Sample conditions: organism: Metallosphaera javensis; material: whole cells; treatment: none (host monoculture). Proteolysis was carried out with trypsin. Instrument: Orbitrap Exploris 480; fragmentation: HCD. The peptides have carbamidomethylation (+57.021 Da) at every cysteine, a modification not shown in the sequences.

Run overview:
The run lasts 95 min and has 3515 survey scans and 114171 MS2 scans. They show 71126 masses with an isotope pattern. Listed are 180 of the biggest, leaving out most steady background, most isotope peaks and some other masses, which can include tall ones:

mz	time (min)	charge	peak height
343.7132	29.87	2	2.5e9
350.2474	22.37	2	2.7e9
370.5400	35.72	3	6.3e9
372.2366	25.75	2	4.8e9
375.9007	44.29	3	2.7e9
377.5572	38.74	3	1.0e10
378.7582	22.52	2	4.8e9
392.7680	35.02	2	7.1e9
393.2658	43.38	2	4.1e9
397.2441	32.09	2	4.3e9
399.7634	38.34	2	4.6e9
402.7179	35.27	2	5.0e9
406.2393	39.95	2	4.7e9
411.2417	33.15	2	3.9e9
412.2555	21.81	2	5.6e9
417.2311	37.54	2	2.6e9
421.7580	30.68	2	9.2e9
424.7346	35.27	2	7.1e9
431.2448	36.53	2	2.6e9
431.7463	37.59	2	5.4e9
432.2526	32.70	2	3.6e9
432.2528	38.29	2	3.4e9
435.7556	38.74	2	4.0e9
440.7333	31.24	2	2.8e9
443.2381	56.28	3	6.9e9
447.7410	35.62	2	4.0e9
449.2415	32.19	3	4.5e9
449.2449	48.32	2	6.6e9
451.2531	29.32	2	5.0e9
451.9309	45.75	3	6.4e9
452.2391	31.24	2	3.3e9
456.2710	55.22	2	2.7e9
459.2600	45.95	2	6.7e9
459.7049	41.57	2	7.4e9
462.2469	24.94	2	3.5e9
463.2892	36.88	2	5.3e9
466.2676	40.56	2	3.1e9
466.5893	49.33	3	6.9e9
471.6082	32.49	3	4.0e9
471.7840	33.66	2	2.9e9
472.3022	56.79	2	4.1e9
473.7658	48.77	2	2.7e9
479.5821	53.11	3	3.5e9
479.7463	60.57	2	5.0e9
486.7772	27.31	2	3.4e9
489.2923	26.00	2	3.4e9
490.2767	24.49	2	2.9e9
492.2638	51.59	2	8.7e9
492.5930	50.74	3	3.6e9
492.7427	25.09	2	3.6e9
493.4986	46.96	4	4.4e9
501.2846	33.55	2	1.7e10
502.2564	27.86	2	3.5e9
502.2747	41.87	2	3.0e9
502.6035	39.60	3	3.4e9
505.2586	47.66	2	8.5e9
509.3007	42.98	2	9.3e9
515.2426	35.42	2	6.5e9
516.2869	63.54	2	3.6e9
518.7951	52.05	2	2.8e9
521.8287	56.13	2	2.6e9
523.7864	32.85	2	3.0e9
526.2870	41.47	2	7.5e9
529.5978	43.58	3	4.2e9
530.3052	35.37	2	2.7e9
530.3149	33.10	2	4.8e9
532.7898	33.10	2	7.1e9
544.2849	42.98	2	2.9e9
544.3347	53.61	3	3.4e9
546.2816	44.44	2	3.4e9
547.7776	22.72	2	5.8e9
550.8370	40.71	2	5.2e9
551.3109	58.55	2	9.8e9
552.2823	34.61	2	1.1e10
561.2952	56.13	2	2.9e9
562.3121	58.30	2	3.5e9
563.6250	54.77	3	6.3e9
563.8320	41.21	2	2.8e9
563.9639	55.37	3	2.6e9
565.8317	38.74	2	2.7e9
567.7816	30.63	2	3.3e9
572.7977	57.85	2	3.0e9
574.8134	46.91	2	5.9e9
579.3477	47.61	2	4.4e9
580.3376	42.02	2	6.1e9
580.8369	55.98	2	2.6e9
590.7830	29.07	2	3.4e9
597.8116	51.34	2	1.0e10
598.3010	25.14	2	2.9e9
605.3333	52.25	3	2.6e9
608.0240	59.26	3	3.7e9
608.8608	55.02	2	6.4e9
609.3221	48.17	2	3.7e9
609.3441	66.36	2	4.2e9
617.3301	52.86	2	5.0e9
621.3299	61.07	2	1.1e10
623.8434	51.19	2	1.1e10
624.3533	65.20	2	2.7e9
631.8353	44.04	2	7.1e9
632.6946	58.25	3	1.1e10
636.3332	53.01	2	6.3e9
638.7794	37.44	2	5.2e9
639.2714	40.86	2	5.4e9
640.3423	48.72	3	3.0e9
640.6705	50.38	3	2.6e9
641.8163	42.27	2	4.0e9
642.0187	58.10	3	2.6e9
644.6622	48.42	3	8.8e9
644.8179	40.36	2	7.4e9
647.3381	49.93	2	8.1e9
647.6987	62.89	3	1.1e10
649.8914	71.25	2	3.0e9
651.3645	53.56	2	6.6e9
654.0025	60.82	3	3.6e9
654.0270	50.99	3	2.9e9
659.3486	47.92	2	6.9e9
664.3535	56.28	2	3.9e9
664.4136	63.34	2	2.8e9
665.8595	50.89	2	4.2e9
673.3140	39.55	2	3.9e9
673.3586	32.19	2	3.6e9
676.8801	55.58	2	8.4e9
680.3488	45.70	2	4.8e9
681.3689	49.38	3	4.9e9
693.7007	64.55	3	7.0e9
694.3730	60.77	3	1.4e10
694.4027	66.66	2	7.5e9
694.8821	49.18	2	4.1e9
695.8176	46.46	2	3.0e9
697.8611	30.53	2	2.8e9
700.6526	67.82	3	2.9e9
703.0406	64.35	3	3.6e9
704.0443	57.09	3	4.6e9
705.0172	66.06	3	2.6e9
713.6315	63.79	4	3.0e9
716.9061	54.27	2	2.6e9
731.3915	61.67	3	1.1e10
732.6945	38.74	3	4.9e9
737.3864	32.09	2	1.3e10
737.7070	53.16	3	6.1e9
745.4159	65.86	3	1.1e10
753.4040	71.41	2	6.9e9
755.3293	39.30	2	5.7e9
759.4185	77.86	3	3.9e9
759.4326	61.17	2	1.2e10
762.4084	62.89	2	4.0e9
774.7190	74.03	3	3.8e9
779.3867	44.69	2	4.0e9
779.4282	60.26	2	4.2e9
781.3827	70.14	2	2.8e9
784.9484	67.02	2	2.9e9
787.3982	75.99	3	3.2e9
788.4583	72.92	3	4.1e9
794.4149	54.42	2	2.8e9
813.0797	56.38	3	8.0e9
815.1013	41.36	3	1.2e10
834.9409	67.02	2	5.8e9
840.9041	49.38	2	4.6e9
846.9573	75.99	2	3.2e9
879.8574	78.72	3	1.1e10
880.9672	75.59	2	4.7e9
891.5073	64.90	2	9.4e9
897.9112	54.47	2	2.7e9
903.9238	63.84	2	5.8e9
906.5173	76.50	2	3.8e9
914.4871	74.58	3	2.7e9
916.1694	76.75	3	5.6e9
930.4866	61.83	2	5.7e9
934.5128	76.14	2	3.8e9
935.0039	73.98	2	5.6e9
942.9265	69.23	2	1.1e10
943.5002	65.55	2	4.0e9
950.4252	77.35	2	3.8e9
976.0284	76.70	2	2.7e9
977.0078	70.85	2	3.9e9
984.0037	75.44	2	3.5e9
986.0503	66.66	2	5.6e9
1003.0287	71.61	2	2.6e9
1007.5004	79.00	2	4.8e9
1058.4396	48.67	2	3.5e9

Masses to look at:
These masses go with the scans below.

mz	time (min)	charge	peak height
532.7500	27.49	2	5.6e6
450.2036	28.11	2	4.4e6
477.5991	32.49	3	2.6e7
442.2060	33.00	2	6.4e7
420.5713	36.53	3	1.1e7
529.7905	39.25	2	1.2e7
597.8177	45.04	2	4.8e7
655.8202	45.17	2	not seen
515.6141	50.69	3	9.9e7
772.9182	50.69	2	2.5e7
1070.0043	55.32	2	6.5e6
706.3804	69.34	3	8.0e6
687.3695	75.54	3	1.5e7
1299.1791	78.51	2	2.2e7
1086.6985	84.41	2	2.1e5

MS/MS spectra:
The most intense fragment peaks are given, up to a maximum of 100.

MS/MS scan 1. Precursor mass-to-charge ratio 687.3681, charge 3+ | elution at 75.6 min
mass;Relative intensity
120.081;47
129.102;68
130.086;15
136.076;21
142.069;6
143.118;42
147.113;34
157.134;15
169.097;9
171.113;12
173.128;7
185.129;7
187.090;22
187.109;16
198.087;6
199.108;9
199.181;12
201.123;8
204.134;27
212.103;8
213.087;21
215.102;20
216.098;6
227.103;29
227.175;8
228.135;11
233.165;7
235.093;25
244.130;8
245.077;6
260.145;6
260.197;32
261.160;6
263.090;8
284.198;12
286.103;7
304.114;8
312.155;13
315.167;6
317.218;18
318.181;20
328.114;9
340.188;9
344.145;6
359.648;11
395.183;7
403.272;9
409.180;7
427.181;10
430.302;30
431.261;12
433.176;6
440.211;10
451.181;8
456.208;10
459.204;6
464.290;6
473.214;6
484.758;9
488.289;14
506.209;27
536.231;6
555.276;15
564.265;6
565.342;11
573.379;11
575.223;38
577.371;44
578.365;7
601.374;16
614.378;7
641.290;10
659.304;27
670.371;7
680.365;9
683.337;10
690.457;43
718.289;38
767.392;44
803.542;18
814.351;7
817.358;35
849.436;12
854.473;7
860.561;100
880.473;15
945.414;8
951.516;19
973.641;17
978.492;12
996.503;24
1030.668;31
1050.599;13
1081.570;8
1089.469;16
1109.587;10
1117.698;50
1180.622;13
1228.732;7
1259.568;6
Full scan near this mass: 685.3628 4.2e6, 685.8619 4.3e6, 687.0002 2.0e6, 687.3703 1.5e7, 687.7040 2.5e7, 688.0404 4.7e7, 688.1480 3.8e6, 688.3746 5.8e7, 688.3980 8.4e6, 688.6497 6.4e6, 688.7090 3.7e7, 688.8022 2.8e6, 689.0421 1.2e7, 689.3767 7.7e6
Peak assignments: 120.081 = imm(F) | 129.102 = y1-H2O | 130.086 = y1-NH3 | 136.076 = imm(Y) | 147.113 = y1 | 187.109 = y2-NH3 | 201.123 = a2 | 204.134 = y2 | 286.103 = internal-SDT-H2O | 304.114 = internal-SDT | 317.218 = y3 | 318.181 = internal-FIG | 451.181 = internal-SDTF | 464.290 = y4 | 680.365 = y6 | 767.392 = y7 | 849.436 = b7 | 880.473 = y8 | 951.516 = y9 | 978.492 = b8-H2O | 996.503 = b8 | 1109.587 = b9 | 1180.622 = b10
Peptide: IDEYVK[+14.0157]SFIAISDTFIGK (45%); alternatively ID[+14.0157]EYVKSFIAISDTFIGK (30%); alternatively IDE[+14.0157]YVKSFIAISDTFIGK (15%); alternatively another sequence or form (10%)
Positional isomers that this scan does not fully resolve.

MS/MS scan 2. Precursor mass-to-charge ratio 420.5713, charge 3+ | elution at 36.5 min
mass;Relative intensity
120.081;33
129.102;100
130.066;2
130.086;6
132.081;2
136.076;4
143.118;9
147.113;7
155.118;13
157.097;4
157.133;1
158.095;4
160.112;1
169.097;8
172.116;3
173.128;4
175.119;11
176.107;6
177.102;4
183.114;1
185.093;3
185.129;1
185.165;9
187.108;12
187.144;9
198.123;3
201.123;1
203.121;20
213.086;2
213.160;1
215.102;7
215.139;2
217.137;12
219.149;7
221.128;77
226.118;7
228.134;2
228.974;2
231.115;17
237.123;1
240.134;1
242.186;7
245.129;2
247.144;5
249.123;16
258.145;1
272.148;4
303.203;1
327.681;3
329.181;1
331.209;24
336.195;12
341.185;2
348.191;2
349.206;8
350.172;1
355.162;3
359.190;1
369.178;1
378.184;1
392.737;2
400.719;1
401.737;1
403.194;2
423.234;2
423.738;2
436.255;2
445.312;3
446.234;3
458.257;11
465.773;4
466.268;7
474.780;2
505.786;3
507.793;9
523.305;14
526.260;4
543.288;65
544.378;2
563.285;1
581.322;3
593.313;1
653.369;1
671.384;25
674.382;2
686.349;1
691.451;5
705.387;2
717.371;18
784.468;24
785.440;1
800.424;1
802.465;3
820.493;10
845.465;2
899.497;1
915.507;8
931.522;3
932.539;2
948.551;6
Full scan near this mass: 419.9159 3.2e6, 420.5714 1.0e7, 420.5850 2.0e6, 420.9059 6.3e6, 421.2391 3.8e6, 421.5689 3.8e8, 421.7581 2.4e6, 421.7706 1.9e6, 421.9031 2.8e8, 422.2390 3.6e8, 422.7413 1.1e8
Peak assignments: 120.081 = imm(F) | 129.102 = y1-H2O | 130.086 = y1-NH3 | 147.113 = y1 | 187.108 = a2 | 215.102 = b2 | 303.203 = y3 | 349.206 = y9^3+ | 445.312 = y4 | 465.773 = y8-H2O^2+ | 466.268 = y8-NH3^2+ | 474.780 = y8^2+ | 523.305 = y9^2+ | 544.378 = y5 | 691.451 = y6 | 820.493 = y7 | 931.522 = y8-NH3 | 948.551 = y8
Peptide: VDPQEFVK[+14.0157]GVK (75%); alternatively another sequence or form (25%)

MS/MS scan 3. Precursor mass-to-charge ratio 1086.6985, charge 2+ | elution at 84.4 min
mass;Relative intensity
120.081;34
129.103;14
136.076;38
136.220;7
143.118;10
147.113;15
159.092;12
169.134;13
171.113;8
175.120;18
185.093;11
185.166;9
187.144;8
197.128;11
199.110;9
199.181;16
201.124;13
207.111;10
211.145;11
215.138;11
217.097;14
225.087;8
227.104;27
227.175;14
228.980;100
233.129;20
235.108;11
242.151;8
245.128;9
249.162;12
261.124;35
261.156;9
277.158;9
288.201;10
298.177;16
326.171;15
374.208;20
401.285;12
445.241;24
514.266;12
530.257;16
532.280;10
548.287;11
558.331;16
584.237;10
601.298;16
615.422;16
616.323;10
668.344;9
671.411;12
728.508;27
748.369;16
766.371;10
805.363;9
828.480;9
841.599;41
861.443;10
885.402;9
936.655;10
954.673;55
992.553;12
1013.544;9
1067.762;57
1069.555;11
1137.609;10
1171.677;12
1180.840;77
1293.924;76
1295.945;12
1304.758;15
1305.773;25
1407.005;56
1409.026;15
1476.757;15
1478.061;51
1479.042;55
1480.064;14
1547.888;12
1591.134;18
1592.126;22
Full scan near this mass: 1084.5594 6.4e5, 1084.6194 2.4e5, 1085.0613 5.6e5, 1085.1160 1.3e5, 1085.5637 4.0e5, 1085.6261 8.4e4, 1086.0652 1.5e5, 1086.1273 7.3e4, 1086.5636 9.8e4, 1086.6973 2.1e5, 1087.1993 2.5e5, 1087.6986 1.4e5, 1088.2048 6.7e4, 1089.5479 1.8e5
Peak assignments: 120.081 = imm(F) | 136.076 = imm(Y) | 185.093 = internal-SP | 187.144 = internal-LT-CO | 197.128 = internal-LT-H2O | 207.111 = a2 | 215.138 = internal-LT | 217.097 = b2-H2O | 227.175 = y2-H2O | 233.129 = internal-PY-CO | 235.108 = b2 | 249.162 = internal-YL-CO | 261.124 = internal-PY | 277.158 = internal-YL | 374.208 = internal-PYL | 401.285 = y3 | 558.331 = internal-PYLAI | 615.422 = y5 | 671.411 = internal-PYLAIL | 728.508 = y6 | 748.369 = b7-H2O | 766.371 = b7 | 841.599 = y7 | 861.443 = b8-H2O | 936.655 = y8-H2O | 954.673 = y8 | 992.553 = b9 | 1067.762 = y9 | 1180.840 = y10 | 1293.924 = y11 | 1407.005 = y12 | 1478.061 = y13 | 1591.134 = y14 | 1592.126 = y14 13C
Peptide: FSSPYLAILLILIILTRLI (90%)

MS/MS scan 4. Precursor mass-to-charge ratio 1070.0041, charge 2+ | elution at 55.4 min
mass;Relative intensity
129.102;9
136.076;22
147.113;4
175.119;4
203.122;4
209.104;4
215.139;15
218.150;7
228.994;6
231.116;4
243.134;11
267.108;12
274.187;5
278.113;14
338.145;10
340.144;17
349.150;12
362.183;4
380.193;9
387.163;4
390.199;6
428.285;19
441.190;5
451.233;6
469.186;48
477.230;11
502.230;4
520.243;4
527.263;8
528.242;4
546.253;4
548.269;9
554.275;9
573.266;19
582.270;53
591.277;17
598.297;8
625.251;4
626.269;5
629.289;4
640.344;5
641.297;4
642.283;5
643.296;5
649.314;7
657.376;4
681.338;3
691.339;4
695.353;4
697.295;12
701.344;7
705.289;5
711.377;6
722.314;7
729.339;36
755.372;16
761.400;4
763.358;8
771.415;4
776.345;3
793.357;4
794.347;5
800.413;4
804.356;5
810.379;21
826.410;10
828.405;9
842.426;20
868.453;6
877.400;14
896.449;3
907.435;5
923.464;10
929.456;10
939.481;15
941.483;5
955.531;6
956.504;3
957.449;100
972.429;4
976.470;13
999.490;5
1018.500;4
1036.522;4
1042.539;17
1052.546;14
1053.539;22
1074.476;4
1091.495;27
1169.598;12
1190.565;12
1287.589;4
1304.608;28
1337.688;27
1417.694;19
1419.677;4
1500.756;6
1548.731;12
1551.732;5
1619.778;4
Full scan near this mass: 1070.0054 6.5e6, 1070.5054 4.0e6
Peak assignments: 129.102 = y1-H2O | 136.076 = imm(Y) | 147.113 = y1 | 215.139 = a2 | 218.150 = y2 | 243.134 = b2 | 349.150 = internal-YNA | 390.199 = y4 | 477.230 = y5 | 502.230 = b4-H2O | 520.243 = b4 | 546.253 = y11^2+ | 548.269 = y6 | 573.266 = b5-H2O | 591.277 = b5 | 649.314 = y7 | 705.289 = b6-NH3 | 722.314 = b6 | 763.358 = y8 | 877.400 = y9 | 976.470 = y10 | 1074.476 = y11-NH3 | 1091.495 = y11 | 1190.565 = y12 | 1287.589 = y13-NH3 | 1304.608 = y13 | 1417.694 = y14 | 1548.731 = y15 | 1619.778 = y16
Peptide: EIYNAMLNVDVNNTASGDAK (99%)

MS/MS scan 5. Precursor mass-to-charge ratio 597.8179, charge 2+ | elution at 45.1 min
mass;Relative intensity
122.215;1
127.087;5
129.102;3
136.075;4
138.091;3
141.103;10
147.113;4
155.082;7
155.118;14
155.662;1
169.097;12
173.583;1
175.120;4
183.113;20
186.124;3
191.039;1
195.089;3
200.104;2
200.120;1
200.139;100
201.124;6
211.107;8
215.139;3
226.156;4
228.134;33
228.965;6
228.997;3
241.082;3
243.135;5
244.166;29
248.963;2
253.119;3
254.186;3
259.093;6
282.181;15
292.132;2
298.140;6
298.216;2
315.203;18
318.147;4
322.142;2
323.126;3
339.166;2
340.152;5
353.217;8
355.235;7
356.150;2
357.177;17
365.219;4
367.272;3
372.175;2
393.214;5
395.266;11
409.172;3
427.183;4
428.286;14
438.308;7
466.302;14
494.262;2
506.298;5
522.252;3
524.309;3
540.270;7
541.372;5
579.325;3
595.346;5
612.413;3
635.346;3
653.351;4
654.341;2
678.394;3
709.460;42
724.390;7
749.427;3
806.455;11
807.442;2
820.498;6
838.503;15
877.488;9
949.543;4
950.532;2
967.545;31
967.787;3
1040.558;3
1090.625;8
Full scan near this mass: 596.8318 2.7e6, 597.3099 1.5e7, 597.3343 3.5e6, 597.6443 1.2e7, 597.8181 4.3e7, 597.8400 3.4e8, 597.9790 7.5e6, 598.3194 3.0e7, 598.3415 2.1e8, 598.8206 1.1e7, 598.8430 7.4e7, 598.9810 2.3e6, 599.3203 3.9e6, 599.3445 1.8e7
Peak assignments: 127.087 = a2 | 136.075 = imm(Y) | 155.082 = b2 | 175.120 = y1 | 318.147 = b3 | 579.325 = y5 | 678.394 = y6 | 749.427 = y7 | 806.455 = y8 | 877.488 = y9 | 1040.558 = y10
Peptide: GPYAGAVGFISR (90%)

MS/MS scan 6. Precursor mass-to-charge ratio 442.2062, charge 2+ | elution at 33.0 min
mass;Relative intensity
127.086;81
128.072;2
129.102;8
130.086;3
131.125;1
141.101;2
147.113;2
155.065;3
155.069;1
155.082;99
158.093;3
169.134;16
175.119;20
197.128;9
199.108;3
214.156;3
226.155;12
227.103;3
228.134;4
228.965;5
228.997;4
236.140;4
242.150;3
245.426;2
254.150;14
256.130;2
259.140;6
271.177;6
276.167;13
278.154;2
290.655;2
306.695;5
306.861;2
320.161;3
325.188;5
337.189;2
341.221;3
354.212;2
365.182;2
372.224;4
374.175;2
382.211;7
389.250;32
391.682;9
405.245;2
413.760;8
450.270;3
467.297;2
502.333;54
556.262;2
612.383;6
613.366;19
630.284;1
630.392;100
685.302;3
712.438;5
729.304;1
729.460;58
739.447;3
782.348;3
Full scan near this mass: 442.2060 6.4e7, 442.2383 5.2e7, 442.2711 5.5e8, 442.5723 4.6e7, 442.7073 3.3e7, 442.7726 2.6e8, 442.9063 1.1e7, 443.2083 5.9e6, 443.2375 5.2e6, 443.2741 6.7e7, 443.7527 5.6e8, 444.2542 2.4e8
Peak assignments: 129.102 = y1-H2O | 130.086 = y1-NH3 | 147.113 = y1 | 199.108 = b2 | 278.154 = y2 | 391.682 = y6^2+ | 556.262 = y4 | 685.302 = y5
Peptide: TPEFMMK (90%)
Further peaks fit a co-eluting peptide: GPVQILTR (2+), giving 155.082 = b2 | 175.119 = y1 | 254.150 = b3 | 276.167 = y2 | 382.211 = b4 | 389.250 = y3 | 502.333 = y4 | 630.392 = y5 | 729.460 = y6

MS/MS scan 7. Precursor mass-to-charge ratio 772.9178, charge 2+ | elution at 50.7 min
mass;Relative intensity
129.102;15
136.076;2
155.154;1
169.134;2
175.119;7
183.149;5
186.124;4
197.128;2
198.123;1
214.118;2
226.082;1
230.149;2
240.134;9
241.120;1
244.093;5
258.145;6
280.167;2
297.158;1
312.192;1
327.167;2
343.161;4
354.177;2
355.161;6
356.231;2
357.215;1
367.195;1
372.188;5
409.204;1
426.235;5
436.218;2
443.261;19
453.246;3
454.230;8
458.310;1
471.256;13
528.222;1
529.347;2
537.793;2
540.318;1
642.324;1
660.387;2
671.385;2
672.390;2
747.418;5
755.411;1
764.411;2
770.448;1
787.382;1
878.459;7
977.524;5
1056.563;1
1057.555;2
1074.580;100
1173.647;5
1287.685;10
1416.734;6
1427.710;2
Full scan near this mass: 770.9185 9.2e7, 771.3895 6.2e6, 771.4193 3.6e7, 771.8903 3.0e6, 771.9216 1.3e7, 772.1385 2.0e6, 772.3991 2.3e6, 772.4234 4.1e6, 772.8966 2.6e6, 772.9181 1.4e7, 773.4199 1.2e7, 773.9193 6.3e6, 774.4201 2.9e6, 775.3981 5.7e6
Peak assignments: 169.134 = internal-VP-CO | 175.119 = y1 | 186.124 = internal-NV-CO | 197.128 = internal-VP | 214.118 = internal-NV | 226.082 = internal-EN-H2O | 230.149 = a2 | 240.134 = b2-H2O | 241.120 = b2-NH3 | 244.093 = internal-EN | 258.145 = b2 | 343.161 = internal-ENV | 354.177 = b3-H2O | 355.161 = b3-NH3 | 372.188 = b3 | 443.261 = a4 | 453.246 = b4-H2O | 454.230 = b4-NH3 | 458.310 = y4 | 471.256 = b4 | 529.347 = y5 | 537.793 = y10^2+ | 660.387 = y6 | 747.418 = y7 | 764.411 = prec-NH3^2+ | 878.459 = y8 | 977.524 = y9 | 1056.563 = y10-H2O | 1057.555 = y10-NH3 | 1074.580 = y10 | 1173.647 = y11 | 1287.685 = y12 | 1416.734 = y13
Peptide: KENVPVMSMAGLIR (99%)

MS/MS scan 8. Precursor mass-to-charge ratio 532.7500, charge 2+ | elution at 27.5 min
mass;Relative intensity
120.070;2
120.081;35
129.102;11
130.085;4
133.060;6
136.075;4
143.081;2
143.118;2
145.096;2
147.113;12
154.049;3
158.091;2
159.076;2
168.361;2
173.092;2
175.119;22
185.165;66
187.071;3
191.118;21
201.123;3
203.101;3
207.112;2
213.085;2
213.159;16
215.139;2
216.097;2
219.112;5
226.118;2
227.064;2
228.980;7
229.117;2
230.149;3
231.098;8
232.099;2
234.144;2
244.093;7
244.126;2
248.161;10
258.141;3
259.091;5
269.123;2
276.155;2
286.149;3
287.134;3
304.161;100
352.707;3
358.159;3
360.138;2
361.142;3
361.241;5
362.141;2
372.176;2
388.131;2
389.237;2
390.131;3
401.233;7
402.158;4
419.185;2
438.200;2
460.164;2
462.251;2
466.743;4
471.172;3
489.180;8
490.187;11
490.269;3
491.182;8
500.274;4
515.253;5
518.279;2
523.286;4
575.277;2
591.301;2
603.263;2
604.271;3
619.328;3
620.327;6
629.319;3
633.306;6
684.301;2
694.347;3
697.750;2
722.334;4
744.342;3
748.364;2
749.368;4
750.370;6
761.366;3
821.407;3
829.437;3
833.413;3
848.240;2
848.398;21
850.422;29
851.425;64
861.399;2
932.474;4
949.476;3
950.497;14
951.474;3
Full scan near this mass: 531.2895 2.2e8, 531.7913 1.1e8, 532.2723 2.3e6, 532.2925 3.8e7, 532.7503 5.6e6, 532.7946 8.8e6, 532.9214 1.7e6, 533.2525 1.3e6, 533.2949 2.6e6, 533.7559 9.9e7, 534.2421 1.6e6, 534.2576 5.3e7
Peak assignments: 129.102 = y1-H2O | 130.085 = y1-NH3 | 147.113 = y1 | 216.097 = a2 | 227.064 = b2-NH3 | 234.144 = y2 | 244.093 = b2 | 462.251 = y4 | 591.301 = y5 | 722.334 = y6 | 821.407 = y7 | 949.476 = y8
Peptide: DQVMEEVSK (90%)

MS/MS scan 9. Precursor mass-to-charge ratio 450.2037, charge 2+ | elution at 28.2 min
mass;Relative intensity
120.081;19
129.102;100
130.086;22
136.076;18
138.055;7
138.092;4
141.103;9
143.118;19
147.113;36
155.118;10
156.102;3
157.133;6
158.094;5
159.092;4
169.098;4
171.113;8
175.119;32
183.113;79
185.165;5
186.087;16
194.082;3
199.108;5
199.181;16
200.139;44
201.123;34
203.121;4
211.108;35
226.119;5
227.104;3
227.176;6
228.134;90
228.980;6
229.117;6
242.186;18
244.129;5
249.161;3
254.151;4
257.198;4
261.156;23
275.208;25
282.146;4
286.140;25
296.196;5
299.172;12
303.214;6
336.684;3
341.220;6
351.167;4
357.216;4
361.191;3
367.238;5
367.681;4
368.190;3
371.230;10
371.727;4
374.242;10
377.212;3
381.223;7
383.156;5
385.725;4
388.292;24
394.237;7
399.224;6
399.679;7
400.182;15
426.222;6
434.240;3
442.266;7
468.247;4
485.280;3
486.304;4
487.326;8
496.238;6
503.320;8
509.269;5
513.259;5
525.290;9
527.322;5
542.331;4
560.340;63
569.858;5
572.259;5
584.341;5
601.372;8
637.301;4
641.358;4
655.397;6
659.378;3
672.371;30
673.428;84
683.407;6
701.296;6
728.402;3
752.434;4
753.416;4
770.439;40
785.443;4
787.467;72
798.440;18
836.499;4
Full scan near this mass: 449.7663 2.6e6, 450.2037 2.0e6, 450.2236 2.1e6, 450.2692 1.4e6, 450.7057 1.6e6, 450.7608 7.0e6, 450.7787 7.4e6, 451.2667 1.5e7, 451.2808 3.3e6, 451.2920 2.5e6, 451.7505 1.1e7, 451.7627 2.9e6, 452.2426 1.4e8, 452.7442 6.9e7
Peak assignments: 120.081 = imm(F) | 129.102 = y1-H2O | 130.086 = y1-NH3 | 147.113 = y1 | 171.113 = a2 | 199.108 = b2 | 361.191 = y3-CH4SO | 367.681 = y6-CH4SO^2+ | 399.679 = y6^2+ | 572.259 = y4 | 637.301 = y5-CH4SO | 701.296 = y5
Peptide: TPEFMM[+15.9949]K (45%); alternatively TPEFM[+15.9949]MK (45%)
Positional isomers that this scan does not fully resolve.

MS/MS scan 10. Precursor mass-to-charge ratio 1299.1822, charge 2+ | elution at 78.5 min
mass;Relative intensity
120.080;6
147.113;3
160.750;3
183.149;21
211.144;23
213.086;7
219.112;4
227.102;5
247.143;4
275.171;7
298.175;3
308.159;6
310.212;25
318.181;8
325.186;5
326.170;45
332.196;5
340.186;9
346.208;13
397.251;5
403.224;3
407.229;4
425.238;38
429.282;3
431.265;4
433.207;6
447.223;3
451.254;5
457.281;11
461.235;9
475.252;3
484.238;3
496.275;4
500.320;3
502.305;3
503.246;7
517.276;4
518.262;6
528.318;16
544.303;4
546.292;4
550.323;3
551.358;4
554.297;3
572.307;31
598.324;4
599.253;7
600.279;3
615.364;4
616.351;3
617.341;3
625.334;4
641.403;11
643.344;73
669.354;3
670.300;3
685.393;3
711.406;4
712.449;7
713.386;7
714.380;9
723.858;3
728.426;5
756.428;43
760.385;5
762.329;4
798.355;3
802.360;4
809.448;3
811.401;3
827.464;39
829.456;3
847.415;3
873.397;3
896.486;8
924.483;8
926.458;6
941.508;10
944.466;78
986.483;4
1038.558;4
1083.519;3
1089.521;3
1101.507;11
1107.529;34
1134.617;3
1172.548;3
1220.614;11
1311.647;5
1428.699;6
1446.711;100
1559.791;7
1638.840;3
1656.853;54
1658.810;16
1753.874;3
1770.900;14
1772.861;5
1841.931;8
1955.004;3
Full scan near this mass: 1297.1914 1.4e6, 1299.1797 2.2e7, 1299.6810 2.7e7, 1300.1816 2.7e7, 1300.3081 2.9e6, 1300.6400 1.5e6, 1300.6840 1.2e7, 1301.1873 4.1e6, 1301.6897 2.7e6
Peak assignments: none
Peptide: unknown

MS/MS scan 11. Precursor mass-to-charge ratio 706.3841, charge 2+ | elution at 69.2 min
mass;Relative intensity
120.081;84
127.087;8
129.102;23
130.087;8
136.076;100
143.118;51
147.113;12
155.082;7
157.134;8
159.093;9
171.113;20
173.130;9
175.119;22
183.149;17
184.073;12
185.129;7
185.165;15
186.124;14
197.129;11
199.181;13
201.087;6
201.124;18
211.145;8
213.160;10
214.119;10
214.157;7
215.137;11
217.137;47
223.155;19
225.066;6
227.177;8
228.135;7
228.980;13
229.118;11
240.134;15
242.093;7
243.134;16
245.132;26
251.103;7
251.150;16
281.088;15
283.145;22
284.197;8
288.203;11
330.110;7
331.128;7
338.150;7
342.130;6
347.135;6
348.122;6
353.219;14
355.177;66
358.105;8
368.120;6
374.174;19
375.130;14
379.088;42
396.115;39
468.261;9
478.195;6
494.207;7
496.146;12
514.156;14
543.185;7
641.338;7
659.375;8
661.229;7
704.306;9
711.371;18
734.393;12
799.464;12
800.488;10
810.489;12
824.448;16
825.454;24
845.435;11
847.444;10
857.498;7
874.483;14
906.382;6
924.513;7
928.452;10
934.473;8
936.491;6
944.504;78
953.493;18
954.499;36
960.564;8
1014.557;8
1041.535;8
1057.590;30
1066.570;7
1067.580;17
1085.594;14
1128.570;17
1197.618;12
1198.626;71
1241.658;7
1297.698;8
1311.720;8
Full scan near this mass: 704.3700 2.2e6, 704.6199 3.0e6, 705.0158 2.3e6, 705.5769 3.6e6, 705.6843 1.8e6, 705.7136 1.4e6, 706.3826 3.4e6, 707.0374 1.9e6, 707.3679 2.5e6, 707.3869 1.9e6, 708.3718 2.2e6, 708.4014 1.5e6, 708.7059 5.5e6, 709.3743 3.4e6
Peak assignments: 120.081 = imm(F) | 136.076 = imm(Y) | 143.118 = a2 | 171.113 = b2 | 175.119 = y1 | 284.197 = b3 | 353.219 = b4-H2O | 928.452 = y7 | 1041.535 = y8 | 1128.570 = y9 | 1241.658 = y10
Peptide: GIISLENFYLSR (70%); alternatively another sequence or form (30%)

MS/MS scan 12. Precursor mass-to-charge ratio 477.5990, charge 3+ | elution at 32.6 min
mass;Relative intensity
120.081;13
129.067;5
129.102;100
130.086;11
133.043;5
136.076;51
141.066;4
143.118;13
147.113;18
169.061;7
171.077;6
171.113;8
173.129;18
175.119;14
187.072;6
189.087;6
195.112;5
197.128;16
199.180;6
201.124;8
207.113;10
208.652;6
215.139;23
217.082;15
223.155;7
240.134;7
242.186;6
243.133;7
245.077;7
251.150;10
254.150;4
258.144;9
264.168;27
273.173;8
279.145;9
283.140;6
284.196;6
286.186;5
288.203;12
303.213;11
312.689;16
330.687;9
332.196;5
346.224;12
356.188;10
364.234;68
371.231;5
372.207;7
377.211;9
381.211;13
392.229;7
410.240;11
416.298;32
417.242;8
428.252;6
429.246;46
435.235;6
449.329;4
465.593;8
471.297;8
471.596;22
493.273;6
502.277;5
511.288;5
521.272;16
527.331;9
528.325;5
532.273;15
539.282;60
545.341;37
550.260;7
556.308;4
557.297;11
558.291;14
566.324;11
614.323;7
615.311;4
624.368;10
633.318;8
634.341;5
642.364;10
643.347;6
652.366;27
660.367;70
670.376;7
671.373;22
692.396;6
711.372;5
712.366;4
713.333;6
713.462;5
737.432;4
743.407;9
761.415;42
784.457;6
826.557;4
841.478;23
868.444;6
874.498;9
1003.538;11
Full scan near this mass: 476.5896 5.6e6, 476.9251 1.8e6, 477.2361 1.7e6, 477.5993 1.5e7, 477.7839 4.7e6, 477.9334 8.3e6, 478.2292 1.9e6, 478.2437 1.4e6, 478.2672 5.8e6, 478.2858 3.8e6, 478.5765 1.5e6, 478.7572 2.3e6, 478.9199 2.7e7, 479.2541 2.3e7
Peak assignments: 129.102 = y1-H2O | 130.086 = y1-NH3 | 147.113 = y1 | 169.061 = b2-H2O | 187.072 = b2 | 189.087 = internal-TD-CO | 197.128 = internal-IT-H2O | 208.652 = y3^2+ | 215.139 = internal-IT | 217.082 = internal-TD | 240.134 = internal-KE-H2O | 242.186 = internal-LK | 243.133 = internal-EI | 245.077 = internal-DE | 258.144 = internal-KE | 264.168 = y4-H2O^2+ | 273.173 = y4^2+ | 286.186 = y2-NH3 | 303.213 = y2 | 330.687 = y5^2+ | 371.231 = internal-LKE | 372.207 = y6-H2O^2+ | 377.211 = b7-H2O^2+ | 381.211 = y6^2+ | 410.240 = b4-H2O | 416.298 = y3 | 428.252 = b4 | 429.246 = y7-NH3^2+ | 471.596 = prec-H2O^3+ | 493.273 = y8-H2O^2+ | 502.277 = y8^2+ | 527.331 = y4-H2O | 539.282 = b5-H2O | 545.341 = y4 | 557.297 = b5 | 566.324 = y9^2+ | 642.364 = y5-H2O | 643.347 = y5-NH3 | 652.366 = b6-H2O | 660.367 = y5 | 670.376 = b6 | 743.407 = y6-H2O | 761.415 = y6 | 868.444 = b8-H2O | 874.498 = y7 | 1003.538 = y8
Peptide: EGLKEITDEIRK (99%)
Further peaks fit a co-eluting peptide: LGIIEPGQK (2+), giving 171.113 = b2 | 284.196 = b3 | 332.196 = y3 | 558.291 = y5 | 671.373 = y6 | 784.457 = y7 | 841.478 = y8

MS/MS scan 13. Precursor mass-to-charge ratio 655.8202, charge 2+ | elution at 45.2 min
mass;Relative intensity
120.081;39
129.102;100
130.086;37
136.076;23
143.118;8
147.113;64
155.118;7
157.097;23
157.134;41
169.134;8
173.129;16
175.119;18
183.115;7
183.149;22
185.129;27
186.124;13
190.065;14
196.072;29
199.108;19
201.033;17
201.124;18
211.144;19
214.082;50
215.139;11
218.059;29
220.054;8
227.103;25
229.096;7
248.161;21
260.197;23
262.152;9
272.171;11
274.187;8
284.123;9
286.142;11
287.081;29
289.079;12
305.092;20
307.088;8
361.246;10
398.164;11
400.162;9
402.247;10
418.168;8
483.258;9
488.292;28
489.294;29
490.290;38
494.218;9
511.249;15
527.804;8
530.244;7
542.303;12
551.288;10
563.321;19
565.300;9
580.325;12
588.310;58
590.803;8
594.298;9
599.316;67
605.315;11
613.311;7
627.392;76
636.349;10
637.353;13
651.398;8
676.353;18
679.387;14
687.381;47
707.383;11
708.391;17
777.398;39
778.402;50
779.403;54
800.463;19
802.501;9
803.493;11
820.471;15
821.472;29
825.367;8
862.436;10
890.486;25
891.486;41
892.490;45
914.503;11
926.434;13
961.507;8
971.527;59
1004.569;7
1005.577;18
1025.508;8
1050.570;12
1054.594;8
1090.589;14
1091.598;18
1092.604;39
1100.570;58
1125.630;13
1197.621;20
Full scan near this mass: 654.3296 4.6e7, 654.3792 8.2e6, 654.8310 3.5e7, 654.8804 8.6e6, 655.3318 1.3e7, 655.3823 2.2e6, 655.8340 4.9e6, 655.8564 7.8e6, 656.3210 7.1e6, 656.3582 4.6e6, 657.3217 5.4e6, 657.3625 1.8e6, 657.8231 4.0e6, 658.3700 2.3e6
Peak assignments: 129.102 = a2 | 130.086 = y1-NH3 | 147.113 = y1 | 157.097 = b2 | 286.142 = b3 | 551.288 = y5 | 779.403 = y7 | 862.436 = y8-CH4SO | 926.434 = y8 | 961.507 = y9-CH4SO | 1025.508 = y9
Peptide: GVEVM[+15.9949]DLTTAMK (80%); alternatively another sequence or form (20%)

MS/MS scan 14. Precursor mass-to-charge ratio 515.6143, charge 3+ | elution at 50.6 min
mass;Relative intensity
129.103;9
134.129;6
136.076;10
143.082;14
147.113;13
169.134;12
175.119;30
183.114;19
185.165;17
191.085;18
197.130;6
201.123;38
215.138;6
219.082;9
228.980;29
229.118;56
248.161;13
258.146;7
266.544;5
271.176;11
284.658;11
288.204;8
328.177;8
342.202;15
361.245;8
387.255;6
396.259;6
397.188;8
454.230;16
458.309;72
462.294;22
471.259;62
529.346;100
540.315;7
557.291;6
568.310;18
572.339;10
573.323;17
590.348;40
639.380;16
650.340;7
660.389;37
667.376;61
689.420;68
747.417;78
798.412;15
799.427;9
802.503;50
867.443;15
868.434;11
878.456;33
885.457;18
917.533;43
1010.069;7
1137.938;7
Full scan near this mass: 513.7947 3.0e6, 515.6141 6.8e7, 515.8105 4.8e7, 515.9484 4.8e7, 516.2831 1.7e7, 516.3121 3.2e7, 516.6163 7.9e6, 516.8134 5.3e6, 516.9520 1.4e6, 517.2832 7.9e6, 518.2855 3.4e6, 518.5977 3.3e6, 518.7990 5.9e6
The same neutral mass as scan 7, in a different charge state and at about the same time. Shared peaks include scan 7's b2, b4, y1, y4, y5, y6, y7 and y8.
Peak assignments: 169.134 = internal-VP-CO | 175.119 = y1 | 191.085 = internal-MS-CO | 197.130 = internal-VP | 219.082 = internal-MS | 258.146 = b2 | 271.176 = y2-NH3 | 284.658 = b5^2+ | 288.204 = y2 | 454.230 = b4-NH3 | 458.309 = y4 | 471.259 = b4 | 529.346 = y5 | 540.315 = a5 | 568.310 = b5 | 639.380 = a6 | 660.389 = y6 | 667.376 = b6 | 747.417 = y7 | 798.412 = b7 | 867.443 = b8-H2O | 868.434 = b8-NH3 | 878.456 = y8 | 885.457 = b8
Peptide: KENVPVMSMAGLIR (99%)

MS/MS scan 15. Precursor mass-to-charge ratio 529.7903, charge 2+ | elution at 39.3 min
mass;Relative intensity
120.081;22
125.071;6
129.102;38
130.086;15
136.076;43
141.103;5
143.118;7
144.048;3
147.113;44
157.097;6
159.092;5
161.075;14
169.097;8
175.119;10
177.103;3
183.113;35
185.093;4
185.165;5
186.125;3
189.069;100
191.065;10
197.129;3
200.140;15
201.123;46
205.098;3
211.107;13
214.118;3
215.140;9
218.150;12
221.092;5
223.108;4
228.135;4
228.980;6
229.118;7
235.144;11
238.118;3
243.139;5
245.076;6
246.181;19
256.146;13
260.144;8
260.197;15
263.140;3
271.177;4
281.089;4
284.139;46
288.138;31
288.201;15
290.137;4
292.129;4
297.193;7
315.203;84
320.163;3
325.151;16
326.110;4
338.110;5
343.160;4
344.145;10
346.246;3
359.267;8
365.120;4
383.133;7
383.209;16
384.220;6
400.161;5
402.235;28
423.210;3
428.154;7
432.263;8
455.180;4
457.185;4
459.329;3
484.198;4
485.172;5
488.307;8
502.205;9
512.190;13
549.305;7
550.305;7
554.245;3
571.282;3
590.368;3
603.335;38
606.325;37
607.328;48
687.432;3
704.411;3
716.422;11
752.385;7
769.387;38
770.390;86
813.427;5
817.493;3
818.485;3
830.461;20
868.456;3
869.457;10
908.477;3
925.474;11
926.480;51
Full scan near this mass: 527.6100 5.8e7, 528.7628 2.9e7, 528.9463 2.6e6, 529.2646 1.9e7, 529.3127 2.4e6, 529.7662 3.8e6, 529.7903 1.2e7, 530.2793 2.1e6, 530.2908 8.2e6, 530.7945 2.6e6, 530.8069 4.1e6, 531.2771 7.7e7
Peak assignments: 129.102 = y1-H2O | 130.086 = y1-NH3 | 147.113 = y1 | 201.123 = a2 | 211.107 = b2-H2O | 229.118 = b2 | 260.197 = y2 | 325.151 = b3-H2O | 343.160 = b3 | 359.267 = y3 | 488.307 = y4 | 554.245 = b5-NH3 | 603.335 = y5 | 716.422 = y6 | 813.427 = y7-NH3 | 830.461 = y7
Peptide: EVNIDEVLK (99%)
Further peaks fit a co-eluting peptide: MGVYGFSPAK (2+), giving 189.069 = b2 | 218.150 = y2 | 288.138 = b3 | 315.203 = y3 | 402.235 = y4 | 549.305 = y5 | 606.325 = y6 | 769.387 = y7 | 868.456 = y8 | 925.474 = y9

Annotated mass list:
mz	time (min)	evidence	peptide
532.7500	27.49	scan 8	DQVMEEVSK
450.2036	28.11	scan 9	TPEFMM[+15.9949]K (site uncertain)
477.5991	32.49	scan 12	EGLKEITDEIRK
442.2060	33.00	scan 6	TPEFMMK
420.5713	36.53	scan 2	VDPQEFVK[+14.0157]GVK (uncertain)
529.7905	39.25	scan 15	EVNIDEVLK
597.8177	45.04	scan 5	GPYAGAVGFISR
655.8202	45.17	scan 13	GVEVM[+15.9949]DLTTAMK (uncertain)
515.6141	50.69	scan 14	KENVPVMSMAGLIR
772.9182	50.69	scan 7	KENVPVMSMAGLIR
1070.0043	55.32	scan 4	EIYNAMLNVDVNNTASGDAK
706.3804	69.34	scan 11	GIISLENFYLSR (uncertain)
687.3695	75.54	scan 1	IDEYVK[+14.0157]SFIAISDTFIGK (site uncertain)
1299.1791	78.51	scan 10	unknown
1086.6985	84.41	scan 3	FSSPYLAILLILIILTRLI